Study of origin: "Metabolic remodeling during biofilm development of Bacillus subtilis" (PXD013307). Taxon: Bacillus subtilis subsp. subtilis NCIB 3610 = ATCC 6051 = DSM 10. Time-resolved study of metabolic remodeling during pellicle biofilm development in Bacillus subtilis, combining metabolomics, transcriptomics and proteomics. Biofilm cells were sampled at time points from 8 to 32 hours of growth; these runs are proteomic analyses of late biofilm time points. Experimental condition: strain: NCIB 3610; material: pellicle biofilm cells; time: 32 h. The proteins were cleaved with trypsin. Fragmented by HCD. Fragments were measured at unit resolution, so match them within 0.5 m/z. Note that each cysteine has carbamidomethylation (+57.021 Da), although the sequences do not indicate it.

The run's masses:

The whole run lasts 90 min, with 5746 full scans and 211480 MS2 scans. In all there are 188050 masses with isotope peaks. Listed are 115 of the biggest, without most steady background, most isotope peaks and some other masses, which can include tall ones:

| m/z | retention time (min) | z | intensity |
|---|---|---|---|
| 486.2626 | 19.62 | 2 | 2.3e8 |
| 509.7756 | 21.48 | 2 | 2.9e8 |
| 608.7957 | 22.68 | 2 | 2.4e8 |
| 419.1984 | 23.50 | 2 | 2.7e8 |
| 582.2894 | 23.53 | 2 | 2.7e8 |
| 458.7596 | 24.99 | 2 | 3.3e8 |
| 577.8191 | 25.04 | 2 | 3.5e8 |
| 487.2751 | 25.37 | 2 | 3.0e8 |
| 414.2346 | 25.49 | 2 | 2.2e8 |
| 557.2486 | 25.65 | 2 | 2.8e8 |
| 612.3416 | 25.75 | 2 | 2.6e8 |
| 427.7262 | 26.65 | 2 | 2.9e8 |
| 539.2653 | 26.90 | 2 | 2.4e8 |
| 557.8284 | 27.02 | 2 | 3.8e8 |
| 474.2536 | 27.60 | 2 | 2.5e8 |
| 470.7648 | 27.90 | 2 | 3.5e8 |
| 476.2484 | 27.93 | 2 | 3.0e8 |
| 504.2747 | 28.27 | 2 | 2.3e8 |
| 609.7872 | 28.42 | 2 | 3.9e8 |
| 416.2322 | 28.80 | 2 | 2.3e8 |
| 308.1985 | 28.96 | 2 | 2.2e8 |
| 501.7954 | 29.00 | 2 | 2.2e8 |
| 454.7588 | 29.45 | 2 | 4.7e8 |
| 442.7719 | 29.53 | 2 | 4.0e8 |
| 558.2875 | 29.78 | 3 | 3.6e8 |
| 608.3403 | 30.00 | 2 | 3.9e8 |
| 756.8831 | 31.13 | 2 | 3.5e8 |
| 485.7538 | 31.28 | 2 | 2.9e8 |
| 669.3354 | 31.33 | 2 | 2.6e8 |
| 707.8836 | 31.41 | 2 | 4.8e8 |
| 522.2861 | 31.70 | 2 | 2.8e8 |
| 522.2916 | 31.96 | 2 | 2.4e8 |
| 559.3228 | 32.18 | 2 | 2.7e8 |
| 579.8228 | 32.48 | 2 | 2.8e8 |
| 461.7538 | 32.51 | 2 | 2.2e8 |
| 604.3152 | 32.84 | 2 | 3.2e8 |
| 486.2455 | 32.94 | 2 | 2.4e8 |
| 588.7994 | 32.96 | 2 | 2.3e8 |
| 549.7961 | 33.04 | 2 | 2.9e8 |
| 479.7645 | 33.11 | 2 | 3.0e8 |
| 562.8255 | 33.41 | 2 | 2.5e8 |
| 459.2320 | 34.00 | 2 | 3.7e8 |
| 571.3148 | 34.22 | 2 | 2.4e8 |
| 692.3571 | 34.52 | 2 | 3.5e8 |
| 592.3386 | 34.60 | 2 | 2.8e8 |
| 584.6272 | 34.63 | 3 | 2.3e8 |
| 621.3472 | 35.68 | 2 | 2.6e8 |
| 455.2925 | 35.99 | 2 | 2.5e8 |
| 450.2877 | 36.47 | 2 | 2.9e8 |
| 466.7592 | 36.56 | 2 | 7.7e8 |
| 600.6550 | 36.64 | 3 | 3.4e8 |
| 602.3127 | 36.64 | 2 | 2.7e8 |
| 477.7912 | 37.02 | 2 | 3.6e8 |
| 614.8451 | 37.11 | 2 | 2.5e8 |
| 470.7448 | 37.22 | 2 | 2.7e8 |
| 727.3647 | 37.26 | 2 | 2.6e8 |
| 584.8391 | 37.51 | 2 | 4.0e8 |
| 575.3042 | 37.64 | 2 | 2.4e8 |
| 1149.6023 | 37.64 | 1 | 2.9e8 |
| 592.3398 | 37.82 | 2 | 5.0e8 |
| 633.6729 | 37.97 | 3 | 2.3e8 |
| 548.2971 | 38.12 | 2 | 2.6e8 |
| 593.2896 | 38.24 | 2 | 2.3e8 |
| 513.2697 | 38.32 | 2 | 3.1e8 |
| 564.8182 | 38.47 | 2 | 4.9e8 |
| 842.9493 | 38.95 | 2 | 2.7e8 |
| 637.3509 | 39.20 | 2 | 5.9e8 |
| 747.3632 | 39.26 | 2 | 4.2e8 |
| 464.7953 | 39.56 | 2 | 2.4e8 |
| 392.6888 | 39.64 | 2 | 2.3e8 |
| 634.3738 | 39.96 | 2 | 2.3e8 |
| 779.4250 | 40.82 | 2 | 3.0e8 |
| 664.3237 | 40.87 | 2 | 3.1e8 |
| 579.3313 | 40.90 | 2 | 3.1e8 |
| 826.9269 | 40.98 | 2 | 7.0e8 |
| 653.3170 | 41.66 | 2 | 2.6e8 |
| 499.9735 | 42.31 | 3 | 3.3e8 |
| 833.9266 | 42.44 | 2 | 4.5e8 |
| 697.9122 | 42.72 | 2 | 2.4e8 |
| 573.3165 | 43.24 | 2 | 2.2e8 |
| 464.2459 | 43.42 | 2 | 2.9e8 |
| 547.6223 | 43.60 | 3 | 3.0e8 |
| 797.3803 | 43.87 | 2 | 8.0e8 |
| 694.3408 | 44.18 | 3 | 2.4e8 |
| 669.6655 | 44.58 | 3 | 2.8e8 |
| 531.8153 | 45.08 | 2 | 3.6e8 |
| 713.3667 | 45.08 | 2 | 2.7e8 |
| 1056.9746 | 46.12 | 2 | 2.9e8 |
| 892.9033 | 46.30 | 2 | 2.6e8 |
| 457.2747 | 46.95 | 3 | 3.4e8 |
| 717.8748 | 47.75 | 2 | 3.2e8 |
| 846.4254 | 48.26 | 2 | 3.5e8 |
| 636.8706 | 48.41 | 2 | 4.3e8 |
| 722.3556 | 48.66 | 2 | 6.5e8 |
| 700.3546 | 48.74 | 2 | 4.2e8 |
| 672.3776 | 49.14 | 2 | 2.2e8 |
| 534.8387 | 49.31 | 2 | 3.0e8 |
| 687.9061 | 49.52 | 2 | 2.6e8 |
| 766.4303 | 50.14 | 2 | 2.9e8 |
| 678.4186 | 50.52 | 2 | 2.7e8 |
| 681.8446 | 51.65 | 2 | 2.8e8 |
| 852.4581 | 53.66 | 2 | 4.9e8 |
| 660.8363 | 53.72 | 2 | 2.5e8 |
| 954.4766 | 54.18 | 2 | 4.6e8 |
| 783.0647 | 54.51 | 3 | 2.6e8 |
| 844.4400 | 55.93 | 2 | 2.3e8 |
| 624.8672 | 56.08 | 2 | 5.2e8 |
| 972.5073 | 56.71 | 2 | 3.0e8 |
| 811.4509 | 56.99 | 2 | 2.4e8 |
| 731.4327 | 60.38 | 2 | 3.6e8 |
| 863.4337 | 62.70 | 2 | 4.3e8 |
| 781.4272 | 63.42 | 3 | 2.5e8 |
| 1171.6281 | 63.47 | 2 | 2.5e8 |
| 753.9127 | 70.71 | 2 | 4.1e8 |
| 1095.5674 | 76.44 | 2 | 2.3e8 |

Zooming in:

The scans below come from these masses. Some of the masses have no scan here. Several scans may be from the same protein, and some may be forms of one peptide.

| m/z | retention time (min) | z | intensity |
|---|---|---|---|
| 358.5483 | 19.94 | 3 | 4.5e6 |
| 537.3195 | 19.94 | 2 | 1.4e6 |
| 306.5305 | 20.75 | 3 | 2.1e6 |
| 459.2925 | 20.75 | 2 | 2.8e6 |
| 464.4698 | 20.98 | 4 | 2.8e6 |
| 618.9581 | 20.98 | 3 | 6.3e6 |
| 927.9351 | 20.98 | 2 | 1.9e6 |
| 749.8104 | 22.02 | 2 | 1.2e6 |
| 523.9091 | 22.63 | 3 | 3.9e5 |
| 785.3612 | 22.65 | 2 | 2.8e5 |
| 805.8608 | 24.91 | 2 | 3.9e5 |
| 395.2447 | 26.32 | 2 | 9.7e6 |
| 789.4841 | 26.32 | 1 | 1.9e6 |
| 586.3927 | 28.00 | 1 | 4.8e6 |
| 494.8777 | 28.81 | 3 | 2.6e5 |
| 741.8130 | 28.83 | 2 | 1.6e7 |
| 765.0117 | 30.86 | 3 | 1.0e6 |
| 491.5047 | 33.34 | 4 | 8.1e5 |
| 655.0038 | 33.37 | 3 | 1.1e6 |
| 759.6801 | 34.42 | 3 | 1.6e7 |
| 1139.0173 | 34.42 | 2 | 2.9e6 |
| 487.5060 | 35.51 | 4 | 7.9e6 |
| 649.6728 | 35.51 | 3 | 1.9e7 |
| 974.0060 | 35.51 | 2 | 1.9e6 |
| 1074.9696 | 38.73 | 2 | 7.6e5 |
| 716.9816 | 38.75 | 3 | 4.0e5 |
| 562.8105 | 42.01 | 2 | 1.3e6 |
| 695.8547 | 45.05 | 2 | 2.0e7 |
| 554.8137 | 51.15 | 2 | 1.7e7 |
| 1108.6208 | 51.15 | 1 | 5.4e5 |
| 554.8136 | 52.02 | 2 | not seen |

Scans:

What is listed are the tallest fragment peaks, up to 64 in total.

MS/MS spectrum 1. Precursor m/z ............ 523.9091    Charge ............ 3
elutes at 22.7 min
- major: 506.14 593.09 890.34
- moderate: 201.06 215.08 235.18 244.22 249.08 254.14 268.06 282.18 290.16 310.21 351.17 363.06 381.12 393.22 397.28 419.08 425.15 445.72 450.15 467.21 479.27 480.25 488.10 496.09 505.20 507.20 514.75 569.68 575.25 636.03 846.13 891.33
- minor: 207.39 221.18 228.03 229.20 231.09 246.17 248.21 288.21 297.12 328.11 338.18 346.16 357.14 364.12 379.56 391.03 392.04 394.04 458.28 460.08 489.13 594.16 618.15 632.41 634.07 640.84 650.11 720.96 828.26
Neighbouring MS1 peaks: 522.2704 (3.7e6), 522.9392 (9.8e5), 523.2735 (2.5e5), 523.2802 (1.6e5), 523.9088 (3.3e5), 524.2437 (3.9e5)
Top hit: EGLDQHPSISSEDR (confident)
Fragment assignments:
290.16 → y2
419.08 → y3
506.14 → y4
593.09 → y5
397.28 → y7 2+
890.34 → y8
445.72 → y8 2+
636.03 → y11 2+
720.96 → y13 2+
640.84 → b12 2+
488.10 → y4-H2O
480.25 → b9-H2O 2+
507.20 → y4 iso1
594.16 → y5 iso1
891.33 → y8 iso1

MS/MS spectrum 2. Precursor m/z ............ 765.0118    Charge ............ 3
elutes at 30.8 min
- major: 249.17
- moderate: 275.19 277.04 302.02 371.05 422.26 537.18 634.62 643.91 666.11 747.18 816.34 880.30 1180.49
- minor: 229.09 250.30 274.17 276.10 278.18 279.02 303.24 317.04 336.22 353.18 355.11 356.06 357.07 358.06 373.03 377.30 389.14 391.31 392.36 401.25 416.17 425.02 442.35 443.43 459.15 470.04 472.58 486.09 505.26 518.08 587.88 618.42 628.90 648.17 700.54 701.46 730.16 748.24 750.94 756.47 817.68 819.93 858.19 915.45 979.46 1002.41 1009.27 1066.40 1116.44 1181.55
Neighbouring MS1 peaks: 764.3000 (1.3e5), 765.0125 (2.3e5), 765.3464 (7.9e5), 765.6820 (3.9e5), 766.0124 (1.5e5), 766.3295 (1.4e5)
Top hit: LYDGESVEGYNSVDVEDM(+15.99)KK (confident)
Fragment assignments:
275.19 → y2
422.26 → y3
537.18 → y4
666.11 → y5
880.30 → y7
979.46 → y8
1066.40 → y9
1180.49 → y10
858.19 → y15 2+
277.04 → b2
249.17 → a2
1181.55 → y10 iso1

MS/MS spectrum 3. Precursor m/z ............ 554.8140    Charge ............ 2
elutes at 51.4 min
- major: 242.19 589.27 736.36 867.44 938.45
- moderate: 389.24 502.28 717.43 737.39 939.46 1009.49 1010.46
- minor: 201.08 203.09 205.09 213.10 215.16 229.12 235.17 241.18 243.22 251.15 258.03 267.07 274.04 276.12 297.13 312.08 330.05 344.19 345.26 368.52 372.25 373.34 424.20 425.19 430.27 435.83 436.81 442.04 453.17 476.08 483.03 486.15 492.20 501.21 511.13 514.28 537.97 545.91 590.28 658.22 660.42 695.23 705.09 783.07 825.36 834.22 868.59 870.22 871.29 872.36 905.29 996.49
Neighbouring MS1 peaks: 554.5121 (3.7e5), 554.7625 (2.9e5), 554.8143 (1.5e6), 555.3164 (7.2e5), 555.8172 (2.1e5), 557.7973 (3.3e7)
Top hit: VAAMFSILTR (confident)
Fragment assignments:
276.12 → y2
389.24 → y3
502.28 → y4
589.27 → y5
736.36 → y6
867.44 → y7
938.45 → y8
1009.49 → y9
242.19 → b3
373.34 → b4
258.03 → y2-H2O
372.25 → y3-NH3
492.20 → a5
545.91 → prec-H2O 2+
590.28 → y5 iso1
737.39 → y6 iso1
868.59 → y7 iso1
939.46 → y8 iso1
1010.46 → y9 iso1

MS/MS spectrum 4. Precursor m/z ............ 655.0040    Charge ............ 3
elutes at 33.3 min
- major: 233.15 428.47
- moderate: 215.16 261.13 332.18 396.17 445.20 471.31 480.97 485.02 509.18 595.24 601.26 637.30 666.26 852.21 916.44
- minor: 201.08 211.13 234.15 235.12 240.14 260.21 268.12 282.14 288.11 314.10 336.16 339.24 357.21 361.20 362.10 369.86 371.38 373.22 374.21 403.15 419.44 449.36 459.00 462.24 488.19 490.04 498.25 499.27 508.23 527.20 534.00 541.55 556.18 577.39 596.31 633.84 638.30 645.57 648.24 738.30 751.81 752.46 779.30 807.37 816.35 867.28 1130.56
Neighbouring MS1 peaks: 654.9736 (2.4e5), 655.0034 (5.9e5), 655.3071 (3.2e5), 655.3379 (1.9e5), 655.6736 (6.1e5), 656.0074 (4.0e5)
Top hit: M(+15.99)IAESDVADVHIAPHTLK (confident)
Fragment assignments:
260.21 → y2
361.20 → y3
498.25 → y4
595.24 → y5
666.26 → y6
779.30 → y7
916.44 → y8
508.23 → y9 2+
339.24 → y9 3+
1130.56 → y10
601.26 → y11 2+
751.81 → y14 2+
816.35 → y15 2+
261.13 → b2
807.37 → y15-H2O 2+
314.10 → b3-H2O
233.15 → a2
332.18 → b3 or b6 2+
852.21 → b16 2+ or y16 2+
596.31 → y5 iso1

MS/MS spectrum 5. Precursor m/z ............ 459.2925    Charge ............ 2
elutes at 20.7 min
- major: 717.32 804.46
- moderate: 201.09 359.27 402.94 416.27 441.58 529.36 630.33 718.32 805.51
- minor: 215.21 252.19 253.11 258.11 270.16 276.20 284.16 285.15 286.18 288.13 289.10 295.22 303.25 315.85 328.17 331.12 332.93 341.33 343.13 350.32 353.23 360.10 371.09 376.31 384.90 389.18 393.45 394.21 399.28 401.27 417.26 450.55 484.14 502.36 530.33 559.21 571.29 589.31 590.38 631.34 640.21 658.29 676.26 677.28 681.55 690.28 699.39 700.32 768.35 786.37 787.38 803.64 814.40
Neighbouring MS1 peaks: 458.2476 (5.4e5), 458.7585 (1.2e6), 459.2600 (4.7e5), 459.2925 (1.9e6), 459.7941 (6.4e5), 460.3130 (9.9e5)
Top hit: ISSTIIRK (confident)
Fragment assignments:
303.25 → y2
416.27 → y3
529.36 → y4
630.33 → y5
717.32 → y6
359.27 → y6 2+
804.46 → y7
402.94 → y7 2+
201.09 → b2
288.13 → b3
389.18 → b4
502.36 → b5
399.28 → y3-NH3
699.39 → y6-H2O
350.32 → y6-H2O 2+
786.37 → y7-H2O
270.16 → b3-H2O
371.09 → b4-H2O
417.26 → y3 iso1
530.33 → y4 iso1
631.34 → y5 iso1
718.32 → y6 iso1
805.51 → y7 iso1

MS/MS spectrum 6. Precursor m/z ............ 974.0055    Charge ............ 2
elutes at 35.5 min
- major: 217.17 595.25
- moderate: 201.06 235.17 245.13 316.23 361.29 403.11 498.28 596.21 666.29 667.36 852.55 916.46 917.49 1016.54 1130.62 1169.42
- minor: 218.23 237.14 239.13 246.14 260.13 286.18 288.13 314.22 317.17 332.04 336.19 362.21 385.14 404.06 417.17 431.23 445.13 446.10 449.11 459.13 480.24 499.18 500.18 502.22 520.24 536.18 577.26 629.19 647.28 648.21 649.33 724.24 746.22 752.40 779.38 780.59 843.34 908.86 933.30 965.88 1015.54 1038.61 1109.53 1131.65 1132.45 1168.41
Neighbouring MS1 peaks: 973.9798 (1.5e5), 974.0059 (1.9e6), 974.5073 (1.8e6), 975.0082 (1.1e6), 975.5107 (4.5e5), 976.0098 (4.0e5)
Relative to scan 4, this peptide measures about 15.99 Da lighter. Recurring here: scan 4's y2, y3, y4, y5, y6, y7, y8 and y10. Shifted by that mass: scan 4's b2 to 245.13.
Top hit: MIAESDVADVHIAPHTLK (confident)
Fragment assignments:
260.13 → y2
361.29 → y3
498.28 → y4
595.25 → y5
666.29 → y6
779.38 → y7
916.46 → y8
1015.54 → y9
1130.62 → y10
245.13 → b2
316.23 → b3
445.13 → b4
647.28 → b6
746.22 → b7
1168.41 → b11
480.24 → y4-H2O
577.26 → y5-H2O
629.19 → b6-H2O
217.17 → a2
288.13 → a3
417.17 → a4
362.21 → y3 iso1
499.18 → y4 iso1
596.21 → y5 iso1
667.36 → y6 iso1
1131.65 → y10 iso1

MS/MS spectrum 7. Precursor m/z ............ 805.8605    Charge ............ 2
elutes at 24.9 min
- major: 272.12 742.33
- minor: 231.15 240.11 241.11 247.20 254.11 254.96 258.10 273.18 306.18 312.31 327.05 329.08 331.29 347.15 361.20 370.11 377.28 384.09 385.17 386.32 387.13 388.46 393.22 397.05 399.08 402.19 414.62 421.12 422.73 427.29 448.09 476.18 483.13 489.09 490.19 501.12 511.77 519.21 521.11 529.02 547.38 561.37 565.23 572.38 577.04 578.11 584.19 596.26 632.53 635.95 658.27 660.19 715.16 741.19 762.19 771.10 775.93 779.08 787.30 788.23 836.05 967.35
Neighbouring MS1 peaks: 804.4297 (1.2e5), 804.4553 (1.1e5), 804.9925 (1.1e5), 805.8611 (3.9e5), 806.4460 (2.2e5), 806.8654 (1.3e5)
Top hit: KEYNDEGMSGIDPR (confident)
Fragment assignments:
272.12 → y2
387.13 → y3
258.10 → b2
421.12 → b3
967.35 → b8
240.11 → b2-H2O
762.19 → b6-NH3
393.22 → a3

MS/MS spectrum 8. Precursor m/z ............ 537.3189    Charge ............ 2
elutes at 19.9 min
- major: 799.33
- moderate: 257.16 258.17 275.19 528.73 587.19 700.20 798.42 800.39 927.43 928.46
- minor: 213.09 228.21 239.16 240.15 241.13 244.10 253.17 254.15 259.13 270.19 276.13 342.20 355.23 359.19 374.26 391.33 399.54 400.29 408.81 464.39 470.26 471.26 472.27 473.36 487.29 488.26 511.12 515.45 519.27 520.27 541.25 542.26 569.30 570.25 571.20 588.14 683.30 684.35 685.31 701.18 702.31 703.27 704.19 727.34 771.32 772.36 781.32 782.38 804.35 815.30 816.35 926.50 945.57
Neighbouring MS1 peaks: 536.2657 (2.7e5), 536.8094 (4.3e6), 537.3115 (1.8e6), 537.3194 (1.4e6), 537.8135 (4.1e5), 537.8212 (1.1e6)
Top hit: RSDIDLVKK (confident)
Fragment assignments:
275.19 → y2
374.26 → y3
487.29 → y4
244.10 → b2
359.19 → b3
587.19 → b5
700.20 → b6
799.33 → b7
927.43 → b8
257.16 → y2-H2O
258.17 → y2-NH3
470.26 → y4-NH3
570.25 → b5-NH3
683.30 → b6-NH3
781.32 → b7-H2O
782.38 → b7-NH3
771.32 → a7
488.26 → y4 iso1
571.20 → b5-NH3 iso1
588.14 → b5 iso1
701.18 → b6 iso1
800.39 → b7 iso1
928.46 → b8 iso1

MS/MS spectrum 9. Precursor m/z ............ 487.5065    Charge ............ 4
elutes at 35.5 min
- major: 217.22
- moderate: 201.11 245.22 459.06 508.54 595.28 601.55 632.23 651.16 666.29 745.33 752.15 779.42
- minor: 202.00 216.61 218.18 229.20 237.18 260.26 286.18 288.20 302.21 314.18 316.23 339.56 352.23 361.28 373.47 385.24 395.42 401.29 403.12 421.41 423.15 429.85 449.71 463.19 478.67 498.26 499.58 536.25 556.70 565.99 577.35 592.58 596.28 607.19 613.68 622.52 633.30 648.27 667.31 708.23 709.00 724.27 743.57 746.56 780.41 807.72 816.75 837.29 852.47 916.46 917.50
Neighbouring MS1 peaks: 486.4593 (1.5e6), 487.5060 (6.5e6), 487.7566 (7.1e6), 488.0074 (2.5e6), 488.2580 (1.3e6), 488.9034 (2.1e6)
Same neutral mass as scan 6, at another charge and at about the same time. Shared peaks include that scan's b3, y2, y3, y4, y5, y6, y7 and y8.
Top hit: MIAESDVADVHIAPHTLK (confident)
Fragment assignments:
260.26 → y2
361.28 → y3
498.26 → y4
595.28 → y5
666.29 → y6
779.42 → y7
916.46 → y8
459.06 → y8 2+
508.54 → y9 2+
565.99 → y10 2+
601.55 → y11 2+
651.16 → y12 2+
752.15 → y14 2+
816.75 → y15 2+
245.22 → b2
316.23 → b3
577.35 → y5-H2O
632.23 → b12-H2O 2+
217.22 → a2
288.20 → a3
596.28 → y5 iso1
667.31 → y6 iso1
780.41 → y7 iso1
917.50 → y8 iso1

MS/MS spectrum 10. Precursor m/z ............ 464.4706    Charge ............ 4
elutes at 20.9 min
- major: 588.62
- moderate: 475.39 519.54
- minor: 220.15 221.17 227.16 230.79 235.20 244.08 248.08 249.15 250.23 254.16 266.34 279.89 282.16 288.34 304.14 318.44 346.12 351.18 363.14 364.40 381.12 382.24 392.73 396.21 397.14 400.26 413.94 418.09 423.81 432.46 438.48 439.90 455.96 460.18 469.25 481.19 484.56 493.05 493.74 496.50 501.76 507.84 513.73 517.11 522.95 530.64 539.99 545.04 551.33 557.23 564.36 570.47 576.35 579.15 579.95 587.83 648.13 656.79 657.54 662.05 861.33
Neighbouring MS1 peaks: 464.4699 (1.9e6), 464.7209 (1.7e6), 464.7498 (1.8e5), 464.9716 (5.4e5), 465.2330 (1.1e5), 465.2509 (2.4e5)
Top hit: EGLDQHPSISSEDRER (confident)
Fragment assignments:
439.90 → y7 2+
539.99 → y9 2+
588.62 → y10 2+
392.73 → y10 3+
656.79 → y11 2+
438.48 → y11 3+
519.54 → y13 3+
282.16 → b3-H2O
397.14 → b4-H2O
513.73 → y13-NH3 3+ or y13-H2O 3+

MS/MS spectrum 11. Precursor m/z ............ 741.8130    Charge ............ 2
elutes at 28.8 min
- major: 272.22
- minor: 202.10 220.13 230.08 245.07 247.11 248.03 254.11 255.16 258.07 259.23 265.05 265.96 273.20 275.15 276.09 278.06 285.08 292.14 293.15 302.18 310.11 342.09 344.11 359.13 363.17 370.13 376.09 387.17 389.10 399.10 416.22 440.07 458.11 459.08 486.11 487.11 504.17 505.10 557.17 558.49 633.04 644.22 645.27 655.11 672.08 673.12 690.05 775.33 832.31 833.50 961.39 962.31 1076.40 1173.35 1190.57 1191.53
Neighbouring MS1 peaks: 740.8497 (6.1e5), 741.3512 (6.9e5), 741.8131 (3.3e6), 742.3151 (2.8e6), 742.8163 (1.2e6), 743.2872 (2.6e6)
Top hit: EYNDEGMSGIDPR (confident)
Fragment assignments:
272.22 → y2
557.17 → y5
644.22 → y6
832.31 → y8
961.39 → y9
1076.40 → y10
1190.57 → y11
293.15 → b2
254.11 → y2-H2O
255.16 → y2-NH3
275.15 → b2-H2O
389.10 → b3-H2O
504.17 → b4-H2O
265.05 → a2
645.27 → y6 iso1
833.50 → y8 iso1
962.31 → y9 iso1
1191.53 → y11 iso1

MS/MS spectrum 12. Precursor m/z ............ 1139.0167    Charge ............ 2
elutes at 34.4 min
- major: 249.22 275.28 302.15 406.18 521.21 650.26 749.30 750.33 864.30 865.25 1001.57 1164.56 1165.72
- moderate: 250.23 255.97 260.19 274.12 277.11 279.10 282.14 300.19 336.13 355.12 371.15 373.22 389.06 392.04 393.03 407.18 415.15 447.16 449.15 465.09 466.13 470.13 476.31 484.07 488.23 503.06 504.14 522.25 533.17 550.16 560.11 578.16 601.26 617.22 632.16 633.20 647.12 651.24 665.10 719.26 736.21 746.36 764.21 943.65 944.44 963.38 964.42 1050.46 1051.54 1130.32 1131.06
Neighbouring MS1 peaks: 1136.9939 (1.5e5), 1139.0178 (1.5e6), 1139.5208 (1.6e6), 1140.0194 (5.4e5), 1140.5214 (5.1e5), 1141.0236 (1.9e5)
Relative to scan 2, the neutral mass is about 15.99 Da lighter. The peaks in common include that scan's b2 and y2. Moved by the same mass: scan 2's y3 to 406.18, y4 to 521.21, y5 to 650.26, y7 to 864.30, y8 to 963.38.
Top hit: LYDGESVEGYNSVDVEDMKK (confident)
Fragment assignments:
275.28 → y2
406.18 → y3
521.21 → y4
650.26 → y5
749.30 → y6
864.30 → y7
963.38 → y8
1050.46 → y9
1164.56 → y10
943.65 → y17 2+
277.11 → b2
392.04 → b3
449.15 → b4
578.16 → b5
665.10 → b6
764.21 → b7
560.11 → b5-H2O
647.12 → b6-H2O
746.36 → b7-H2O
249.22 → a2
550.16 → a5
1130.32 → prec-H2O 2+
407.18 → y3 iso1
522.25 → y4 iso1
651.24 → y5 iso1
750.33 → y6 iso1

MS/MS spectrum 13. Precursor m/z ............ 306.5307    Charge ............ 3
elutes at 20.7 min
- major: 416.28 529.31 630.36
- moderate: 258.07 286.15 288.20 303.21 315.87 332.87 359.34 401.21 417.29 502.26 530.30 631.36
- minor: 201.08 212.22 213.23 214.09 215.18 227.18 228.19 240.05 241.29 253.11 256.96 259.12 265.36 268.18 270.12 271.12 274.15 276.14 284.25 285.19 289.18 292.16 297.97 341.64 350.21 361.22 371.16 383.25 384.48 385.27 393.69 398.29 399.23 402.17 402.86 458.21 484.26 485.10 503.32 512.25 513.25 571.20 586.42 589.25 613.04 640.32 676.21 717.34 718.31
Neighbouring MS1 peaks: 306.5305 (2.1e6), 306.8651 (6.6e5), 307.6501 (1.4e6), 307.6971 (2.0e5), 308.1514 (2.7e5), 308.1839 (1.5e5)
Same neutral mass as scan 5, at another charge and at about the same time. Recurring here: that scan's b5, y2, y3, y4, y5, y6, y6 2+ and y7 2+.
Top hit: ISSTIIRK (confident)
Fragment assignments:
303.21 → y2
416.28 → y3
529.31 → y4
265.36 → y4 2+
630.36 → y5
315.87 → y5 2+
717.34 → y6
359.34 → y6 2+
240.05 → y6 3+
402.86 → y7 2+
201.08 → b2
288.20 → b3
502.26 → b5
286.15 → y2-NH3
398.29 → y3-H2O
399.23 → y3-NH3
270.12 → b3-H2O
371.16 → b4-H2O
484.26 → b5-H2O
417.29 → y3 iso1
503.32 → b5 iso1
530.30 → y4 iso1
631.36 → y5 iso1
718.31 → y6 iso1

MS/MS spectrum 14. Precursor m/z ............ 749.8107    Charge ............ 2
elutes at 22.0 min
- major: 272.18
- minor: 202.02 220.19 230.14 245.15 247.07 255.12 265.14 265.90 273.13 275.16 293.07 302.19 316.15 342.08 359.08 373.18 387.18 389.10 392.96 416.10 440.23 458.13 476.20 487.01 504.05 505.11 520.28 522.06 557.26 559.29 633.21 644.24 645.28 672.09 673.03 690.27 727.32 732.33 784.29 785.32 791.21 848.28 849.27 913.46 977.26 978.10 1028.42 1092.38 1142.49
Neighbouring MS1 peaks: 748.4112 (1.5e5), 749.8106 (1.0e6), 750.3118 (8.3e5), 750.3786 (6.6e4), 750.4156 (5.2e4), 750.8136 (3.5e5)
Against scan 11, this peptide measures about 16.00 Da heavier. Recurring here: scan 11's b2, y2, y5 and y6. Shifted by that mass: that scan's y8 to 848.28, y10 to 1092.38.
Top hit: EYNDEGM(+15.99)SGIDPR (confident)
Fragment assignments:
272.18 → y2
387.18 → y3
557.26 → y5
644.24 → y6
848.28 → y8
1092.38 → y10
293.07 → b2
255.12 → y2-NH3
275.16 → b2-H2O
389.10 → b3-H2O
504.05 → b4-H2O
265.14 → a2
645.28 → y6 iso1
849.27 → y8 iso1

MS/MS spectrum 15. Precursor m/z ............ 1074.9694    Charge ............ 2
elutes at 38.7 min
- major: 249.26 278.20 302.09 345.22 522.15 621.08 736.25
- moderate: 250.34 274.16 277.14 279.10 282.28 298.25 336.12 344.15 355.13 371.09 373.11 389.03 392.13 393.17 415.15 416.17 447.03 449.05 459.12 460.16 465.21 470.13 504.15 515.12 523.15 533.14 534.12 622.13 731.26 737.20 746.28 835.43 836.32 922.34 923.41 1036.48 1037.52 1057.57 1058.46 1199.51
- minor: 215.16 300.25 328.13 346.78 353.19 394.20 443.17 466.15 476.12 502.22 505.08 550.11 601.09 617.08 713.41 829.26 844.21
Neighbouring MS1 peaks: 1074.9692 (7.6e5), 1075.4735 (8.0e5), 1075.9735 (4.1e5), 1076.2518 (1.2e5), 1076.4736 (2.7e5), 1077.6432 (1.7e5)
Relative to scan 12, the neutral mass is about 128.09 Da lighter. Recurring here: scan 12's b2, b3 and b4. Shifted by that mass: scan 12's y3 to 278.20 (y2 here), y4 to 393.17 (y3 here), y5 to 522.15 (y4 here), y6 to 621.08 (y5 here), y7 to 736.25 (y6 here).
Top hit: LYDGESVEGYNSVDVEDMK (confident)
Fragment assignments:
278.20 → y2
393.17 → y3
522.15 → y4
621.08 → y5
736.25 → y6
835.43 → y7
922.34 → y8
1036.48 → y9
1199.51 → y10
277.14 → b2
392.13 → b3
449.05 → b4
504.15 → y4-H2O
746.28 → b7-H2O
249.26 → a2
394.20 → y3 iso1
523.15 → y4 iso1
622.13 → y5 iso1
737.20 → y6 iso1
923.41 → y8 iso1

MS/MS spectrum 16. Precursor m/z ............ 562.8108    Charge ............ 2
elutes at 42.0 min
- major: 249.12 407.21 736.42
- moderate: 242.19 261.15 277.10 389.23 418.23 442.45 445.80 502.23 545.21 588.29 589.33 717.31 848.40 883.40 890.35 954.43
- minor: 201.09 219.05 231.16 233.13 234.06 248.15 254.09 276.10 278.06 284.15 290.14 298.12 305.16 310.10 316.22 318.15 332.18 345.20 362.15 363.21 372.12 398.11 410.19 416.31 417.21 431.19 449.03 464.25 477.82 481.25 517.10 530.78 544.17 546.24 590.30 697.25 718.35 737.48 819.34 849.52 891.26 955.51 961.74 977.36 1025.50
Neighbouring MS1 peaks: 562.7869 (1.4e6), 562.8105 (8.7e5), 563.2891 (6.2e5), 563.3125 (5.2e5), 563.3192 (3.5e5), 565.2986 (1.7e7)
Compared with scan 3, the neutral mass is about 15.99 Da heavier. The peaks in common include that scan's b3, y2, y4, y5 and y6. Shifted by that mass: that scan's y7 to 883.40, y8 to 954.43, y9 to 1025.50.
Top hit: VAAM(+15.99)FSILTR (confident)
Fragment assignments:
276.10 → y2
502.23 → y4
589.33 → y5
736.42 → y6
883.40 → y7
442.45 → y7 2+
954.43 → y8
477.82 → y8 2+
1025.50 → y9
242.19 → b3
389.23 → y3 or b4
590.30 → y5 iso1
737.48 → y6 iso1
955.51 → y8 iso1

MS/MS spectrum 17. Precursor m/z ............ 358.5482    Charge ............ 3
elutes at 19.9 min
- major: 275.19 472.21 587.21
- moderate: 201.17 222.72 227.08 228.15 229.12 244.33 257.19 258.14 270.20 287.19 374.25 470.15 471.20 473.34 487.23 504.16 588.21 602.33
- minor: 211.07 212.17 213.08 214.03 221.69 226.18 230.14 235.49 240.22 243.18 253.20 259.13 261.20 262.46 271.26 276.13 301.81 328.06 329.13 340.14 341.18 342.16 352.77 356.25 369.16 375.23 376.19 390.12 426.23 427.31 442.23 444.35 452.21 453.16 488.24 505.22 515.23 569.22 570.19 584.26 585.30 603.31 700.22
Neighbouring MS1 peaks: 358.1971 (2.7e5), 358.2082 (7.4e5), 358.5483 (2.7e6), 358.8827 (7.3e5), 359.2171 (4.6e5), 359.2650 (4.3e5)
Same neutral mass as scan 8, in a different charge state and at about the same time. Recurring here: scan 8's b5, b6, y2, y3 and y4.
Top hit: RSDIDLVKK (confident)
Fragment assignments:
275.19 → y2
374.25 → y3
487.23 → y4
244.33 → y4 2+
602.33 → y5
301.81 → y5 2+
472.21 → b4
587.21 → b5
700.22 → b6
257.19 → y2-H2O
258.14 → y2-NH3
356.25 → y3-H2O
226.18 → b2-H2O
227.08 → b2-NH3
569.22 → b5-H2O
375.23 → y3 iso1
473.34 → b4 iso1
488.24 → y4 iso1
588.21 → b5 iso1
603.31 → y5 iso1

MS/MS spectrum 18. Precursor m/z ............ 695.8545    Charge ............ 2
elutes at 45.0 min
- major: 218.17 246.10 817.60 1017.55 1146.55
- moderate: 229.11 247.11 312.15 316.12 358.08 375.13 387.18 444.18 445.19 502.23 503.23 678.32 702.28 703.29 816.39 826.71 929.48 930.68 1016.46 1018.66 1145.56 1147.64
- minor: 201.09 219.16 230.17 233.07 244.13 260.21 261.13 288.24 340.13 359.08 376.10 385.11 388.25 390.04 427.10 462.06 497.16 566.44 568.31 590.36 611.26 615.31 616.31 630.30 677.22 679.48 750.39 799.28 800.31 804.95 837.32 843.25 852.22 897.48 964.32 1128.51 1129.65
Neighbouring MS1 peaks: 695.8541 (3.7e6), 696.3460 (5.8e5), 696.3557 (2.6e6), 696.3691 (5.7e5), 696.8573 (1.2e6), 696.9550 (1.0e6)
Top hit: NMESINSLDVLR (confident)
Fragment assignments:
288.24 → y2
387.18 → y3
502.23 → y4
615.31 → y5
702.28 → y6
816.39 → y7
929.48 → y8
1016.46 → y9
1145.56 → y10
246.10 → b2
375.13 → b3
462.06 → b4
1128.51 → y10-NH3
358.08 → b3-NH3
444.18 → b4-H2O
218.17 → a2
1129.65 → y10-NH3 iso1

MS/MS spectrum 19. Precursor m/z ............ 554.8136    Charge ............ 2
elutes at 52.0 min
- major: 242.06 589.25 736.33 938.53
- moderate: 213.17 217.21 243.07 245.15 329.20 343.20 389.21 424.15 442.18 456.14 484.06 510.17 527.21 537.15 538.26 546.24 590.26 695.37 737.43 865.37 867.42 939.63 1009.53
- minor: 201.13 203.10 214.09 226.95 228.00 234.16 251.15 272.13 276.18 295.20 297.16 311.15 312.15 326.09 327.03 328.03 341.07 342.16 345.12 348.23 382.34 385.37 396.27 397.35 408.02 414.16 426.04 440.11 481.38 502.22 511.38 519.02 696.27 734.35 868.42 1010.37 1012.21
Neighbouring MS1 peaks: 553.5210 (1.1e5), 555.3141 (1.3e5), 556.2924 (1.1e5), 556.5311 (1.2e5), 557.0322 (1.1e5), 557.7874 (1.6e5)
The same precursor as scan 3. Shared peaks include that scan's b3, y2, y3, y5, y6, y7, y8 and y9.
Top hit: VAAMFSILTR (confident)
Fragment assignments:
276.18 → y2
389.21 → y3
589.25 → y5
295.20 → y5 2+
736.33 → y6
867.42 → y7
938.53 → y8
1009.53 → y9
242.06 → b3
345.12 → a4
502.22 → y4 or b5-H2O
590.26 → y5 iso1
737.43 → y6 iso1
868.42 → y7 iso1
939.63 → y8 iso1
1010.37 → y9 iso1

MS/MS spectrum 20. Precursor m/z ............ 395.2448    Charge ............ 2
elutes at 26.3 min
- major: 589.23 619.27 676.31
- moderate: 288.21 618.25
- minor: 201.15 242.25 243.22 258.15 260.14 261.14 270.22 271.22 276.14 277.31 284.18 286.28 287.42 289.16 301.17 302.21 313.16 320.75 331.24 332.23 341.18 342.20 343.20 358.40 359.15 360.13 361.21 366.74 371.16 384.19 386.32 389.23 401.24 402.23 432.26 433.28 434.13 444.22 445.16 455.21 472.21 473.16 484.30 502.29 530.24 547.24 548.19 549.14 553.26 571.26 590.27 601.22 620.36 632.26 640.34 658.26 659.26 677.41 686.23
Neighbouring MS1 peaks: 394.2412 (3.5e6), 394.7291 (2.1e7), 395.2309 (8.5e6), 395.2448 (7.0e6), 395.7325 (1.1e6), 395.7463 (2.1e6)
Compared with scan 13, the neutral mass is about 128.10 Da lighter. Shared peaks include scan 13's b2. Moved by the same mass: scan 13's y4 to 401.24 (y3 here), y6 to 589.23 (y5 here).
Top hit: ISSTIIR (confident)
Fragment assignments:
401.24 → y3
589.23 → y5
676.31 → y6
201.15 → b2
389.23 → b4
384.19 → y3-NH3
571.26 → y5-H2O
371.16 → b4-H2O
260.14 → a3
270.22 → y2-H2O or b3-H2O
288.21 → y2 or b3
502.29 → y4 or b5
402.23 → y3 iso1
590.27 → y5 iso1
677.41 → y6 iso1

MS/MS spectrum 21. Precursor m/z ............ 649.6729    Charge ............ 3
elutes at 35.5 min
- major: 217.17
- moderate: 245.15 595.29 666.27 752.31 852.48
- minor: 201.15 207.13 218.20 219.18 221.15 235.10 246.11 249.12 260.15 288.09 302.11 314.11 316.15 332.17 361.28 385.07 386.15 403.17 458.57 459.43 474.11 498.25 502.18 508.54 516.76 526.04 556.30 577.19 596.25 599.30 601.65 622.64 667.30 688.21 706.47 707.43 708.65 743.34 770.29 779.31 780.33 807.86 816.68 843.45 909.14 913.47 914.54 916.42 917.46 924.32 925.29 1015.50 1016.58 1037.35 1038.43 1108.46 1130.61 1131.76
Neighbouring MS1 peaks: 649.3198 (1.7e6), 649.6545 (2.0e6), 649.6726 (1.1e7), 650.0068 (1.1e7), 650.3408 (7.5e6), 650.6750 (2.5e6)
The same neutral mass as scan 9, at another charge and at about the same time. Recurring here: scan 9's y2, y3, y4, y5, y6, y7, y8 and y14 2+.
Top hit: MIAESDVADVHIAPHTLK (confident)
Fragment assignments:
260.15 → y2
361.28 → y3
498.25 → y4
595.29 → y5
666.27 → y6
779.31 → y7
916.42 → y8
1015.50 → y9
1130.61 → y10
752.31 → y14 2+
245.15 → b2
316.15 → b3
217.17 → a2
288.09 → a3
807.86 → y15-NH3 2+ or y15-H2O 2+
596.25 → y5 iso1
667.30 → y6 iso1
780.33 → y7 iso1

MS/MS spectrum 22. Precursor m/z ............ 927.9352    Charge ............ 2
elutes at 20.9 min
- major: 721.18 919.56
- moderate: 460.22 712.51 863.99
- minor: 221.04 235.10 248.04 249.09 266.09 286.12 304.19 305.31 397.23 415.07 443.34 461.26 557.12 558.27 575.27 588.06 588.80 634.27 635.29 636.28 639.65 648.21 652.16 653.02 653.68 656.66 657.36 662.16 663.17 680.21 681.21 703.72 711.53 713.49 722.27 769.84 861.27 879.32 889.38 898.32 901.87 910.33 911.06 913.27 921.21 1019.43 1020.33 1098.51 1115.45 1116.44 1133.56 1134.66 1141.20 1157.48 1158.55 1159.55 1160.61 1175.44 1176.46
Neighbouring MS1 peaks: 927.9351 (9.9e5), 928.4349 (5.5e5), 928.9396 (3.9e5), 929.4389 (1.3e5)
Top hit: EGLDQHPSISSEDRER (probable)
Fragment assignments:
304.19 → y2
460.22 → y3
575.27 → y4
1175.44 → y10
721.18 → y12 2+
415.07 → b4
680.21 → b6
286.12 → y2-H2O
558.27 → y4-NH3
861.27 → y7-NH3
1157.48 → y10-H2O
1158.55 → y10-NH3
397.23 → b4-H2O
662.16 → b6-H2O
1133.56 → b11-H2O
652.16 → a6
461.26 → y3 iso1
1159.55 → y10-NH3 iso1

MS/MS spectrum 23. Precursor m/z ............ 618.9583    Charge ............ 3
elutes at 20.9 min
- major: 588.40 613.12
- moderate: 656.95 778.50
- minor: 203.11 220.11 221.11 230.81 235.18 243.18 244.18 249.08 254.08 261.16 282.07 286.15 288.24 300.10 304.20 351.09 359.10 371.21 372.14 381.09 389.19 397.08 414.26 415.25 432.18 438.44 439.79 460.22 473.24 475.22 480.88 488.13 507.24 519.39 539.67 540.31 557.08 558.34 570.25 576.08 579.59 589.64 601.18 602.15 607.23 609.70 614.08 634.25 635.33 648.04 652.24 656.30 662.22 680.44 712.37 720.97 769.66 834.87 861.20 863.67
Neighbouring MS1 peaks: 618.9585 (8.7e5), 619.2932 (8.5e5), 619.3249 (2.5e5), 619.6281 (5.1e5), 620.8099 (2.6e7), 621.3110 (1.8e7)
The same neutral mass as scan 22, in a different charge state and at about the same time. Shared peaks include scan 22's b6, y2, y3 and y12 2+.
Top hit: EGLDQHPSISSEDRER (confident)
Fragment assignments:
304.20 → y2
460.22 → y3
230.81 → y3 2+
588.40 → y10 2+
656.95 → y11 2+
720.97 → y12 2+
778.50 → y13 2+
300.10 → b3
680.44 → b6
286.15 → y2-H2O
576.08 → y15 3+ or b11 2+
579.59 → y10-H2O 2+ or y10-NH3 2+
613.12 → prec-H2O 3+

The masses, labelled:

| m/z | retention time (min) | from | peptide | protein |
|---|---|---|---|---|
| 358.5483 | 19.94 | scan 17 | RSDIDLVKK | prkA |
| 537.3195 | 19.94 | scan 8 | RSDIDLVKK | prkA |
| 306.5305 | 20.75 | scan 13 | ISSTIIRK | prkA |
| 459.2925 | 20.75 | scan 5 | ISSTIIRK | prkA |
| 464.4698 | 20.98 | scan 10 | EGLDQHPSISSEDRER | prkA |
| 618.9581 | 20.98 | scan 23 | EGLDQHPSISSEDRER | prkA |
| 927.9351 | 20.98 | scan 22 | EGLDQHPSISSEDRER | prkA |
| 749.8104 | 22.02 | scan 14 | EYNDEGM(+15.99)SGIDPR | prkA |
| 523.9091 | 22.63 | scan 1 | EGLDQHPSISSEDR | prkA |
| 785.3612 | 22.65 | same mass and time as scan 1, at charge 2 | EGLDQHPSISSEDR | prkA |
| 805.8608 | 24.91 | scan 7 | KEYNDEGMSGIDPR | prkA |
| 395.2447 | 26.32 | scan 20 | ISSTIIR | prkA (or a close relative) |
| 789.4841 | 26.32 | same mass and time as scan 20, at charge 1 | ISSTIIR | prkA (or a close relative) |
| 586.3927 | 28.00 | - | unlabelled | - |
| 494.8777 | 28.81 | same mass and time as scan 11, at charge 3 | EYNDEGMSGIDPR | prkA |
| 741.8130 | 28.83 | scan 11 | EYNDEGMSGIDPR | prkA |
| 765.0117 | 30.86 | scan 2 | LYDGESVEGYNSVDVEDM(+15.99)KK | prkA |
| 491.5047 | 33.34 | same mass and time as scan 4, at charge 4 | M(+15.99)IAESDVADVHIAPHTLK | prkA |
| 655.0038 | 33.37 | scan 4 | M(+15.99)IAESDVADVHIAPHTLK | prkA |
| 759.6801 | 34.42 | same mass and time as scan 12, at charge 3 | LYDGESVEGYNSVDVEDMKK | prkA |
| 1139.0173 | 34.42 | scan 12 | LYDGESVEGYNSVDVEDMKK | prkA |
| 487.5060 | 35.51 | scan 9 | MIAESDVADVHIAPHTLK | prkA |
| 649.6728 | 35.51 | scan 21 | MIAESDVADVHIAPHTLK | prkA |
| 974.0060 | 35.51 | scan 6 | MIAESDVADVHIAPHTLK | prkA |
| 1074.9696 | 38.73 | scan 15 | LYDGESVEGYNSVDVEDMK | prkA |
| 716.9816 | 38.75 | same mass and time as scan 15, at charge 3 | LYDGESVEGYNSVDVEDMK | prkA |
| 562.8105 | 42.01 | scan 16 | VAAM(+15.99)FSILTR | prkA |
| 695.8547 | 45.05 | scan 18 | NMESINSLDVLR | prkA |
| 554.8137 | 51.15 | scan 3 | VAAMFSILTR | prkA |
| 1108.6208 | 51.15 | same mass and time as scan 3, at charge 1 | VAAMFSILTR | prkA |
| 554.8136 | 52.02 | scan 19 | VAAMFSILTR | prkA |

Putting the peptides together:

- Scans 1, 2, 3, 4, 5, 6, 7, 8, 9, 10, 11, 12, 13, 14, 15, 16, 17, 18, 19, 20, 21, 22 and 23: 12 peptides of ATP-dependent protease PrkA (prkA, P39134). These scans cover residues 336-363, 369-377, 380-412, 418-437 and 441-456 of its 631 residues. 1 of the peptides could also come from a close relative.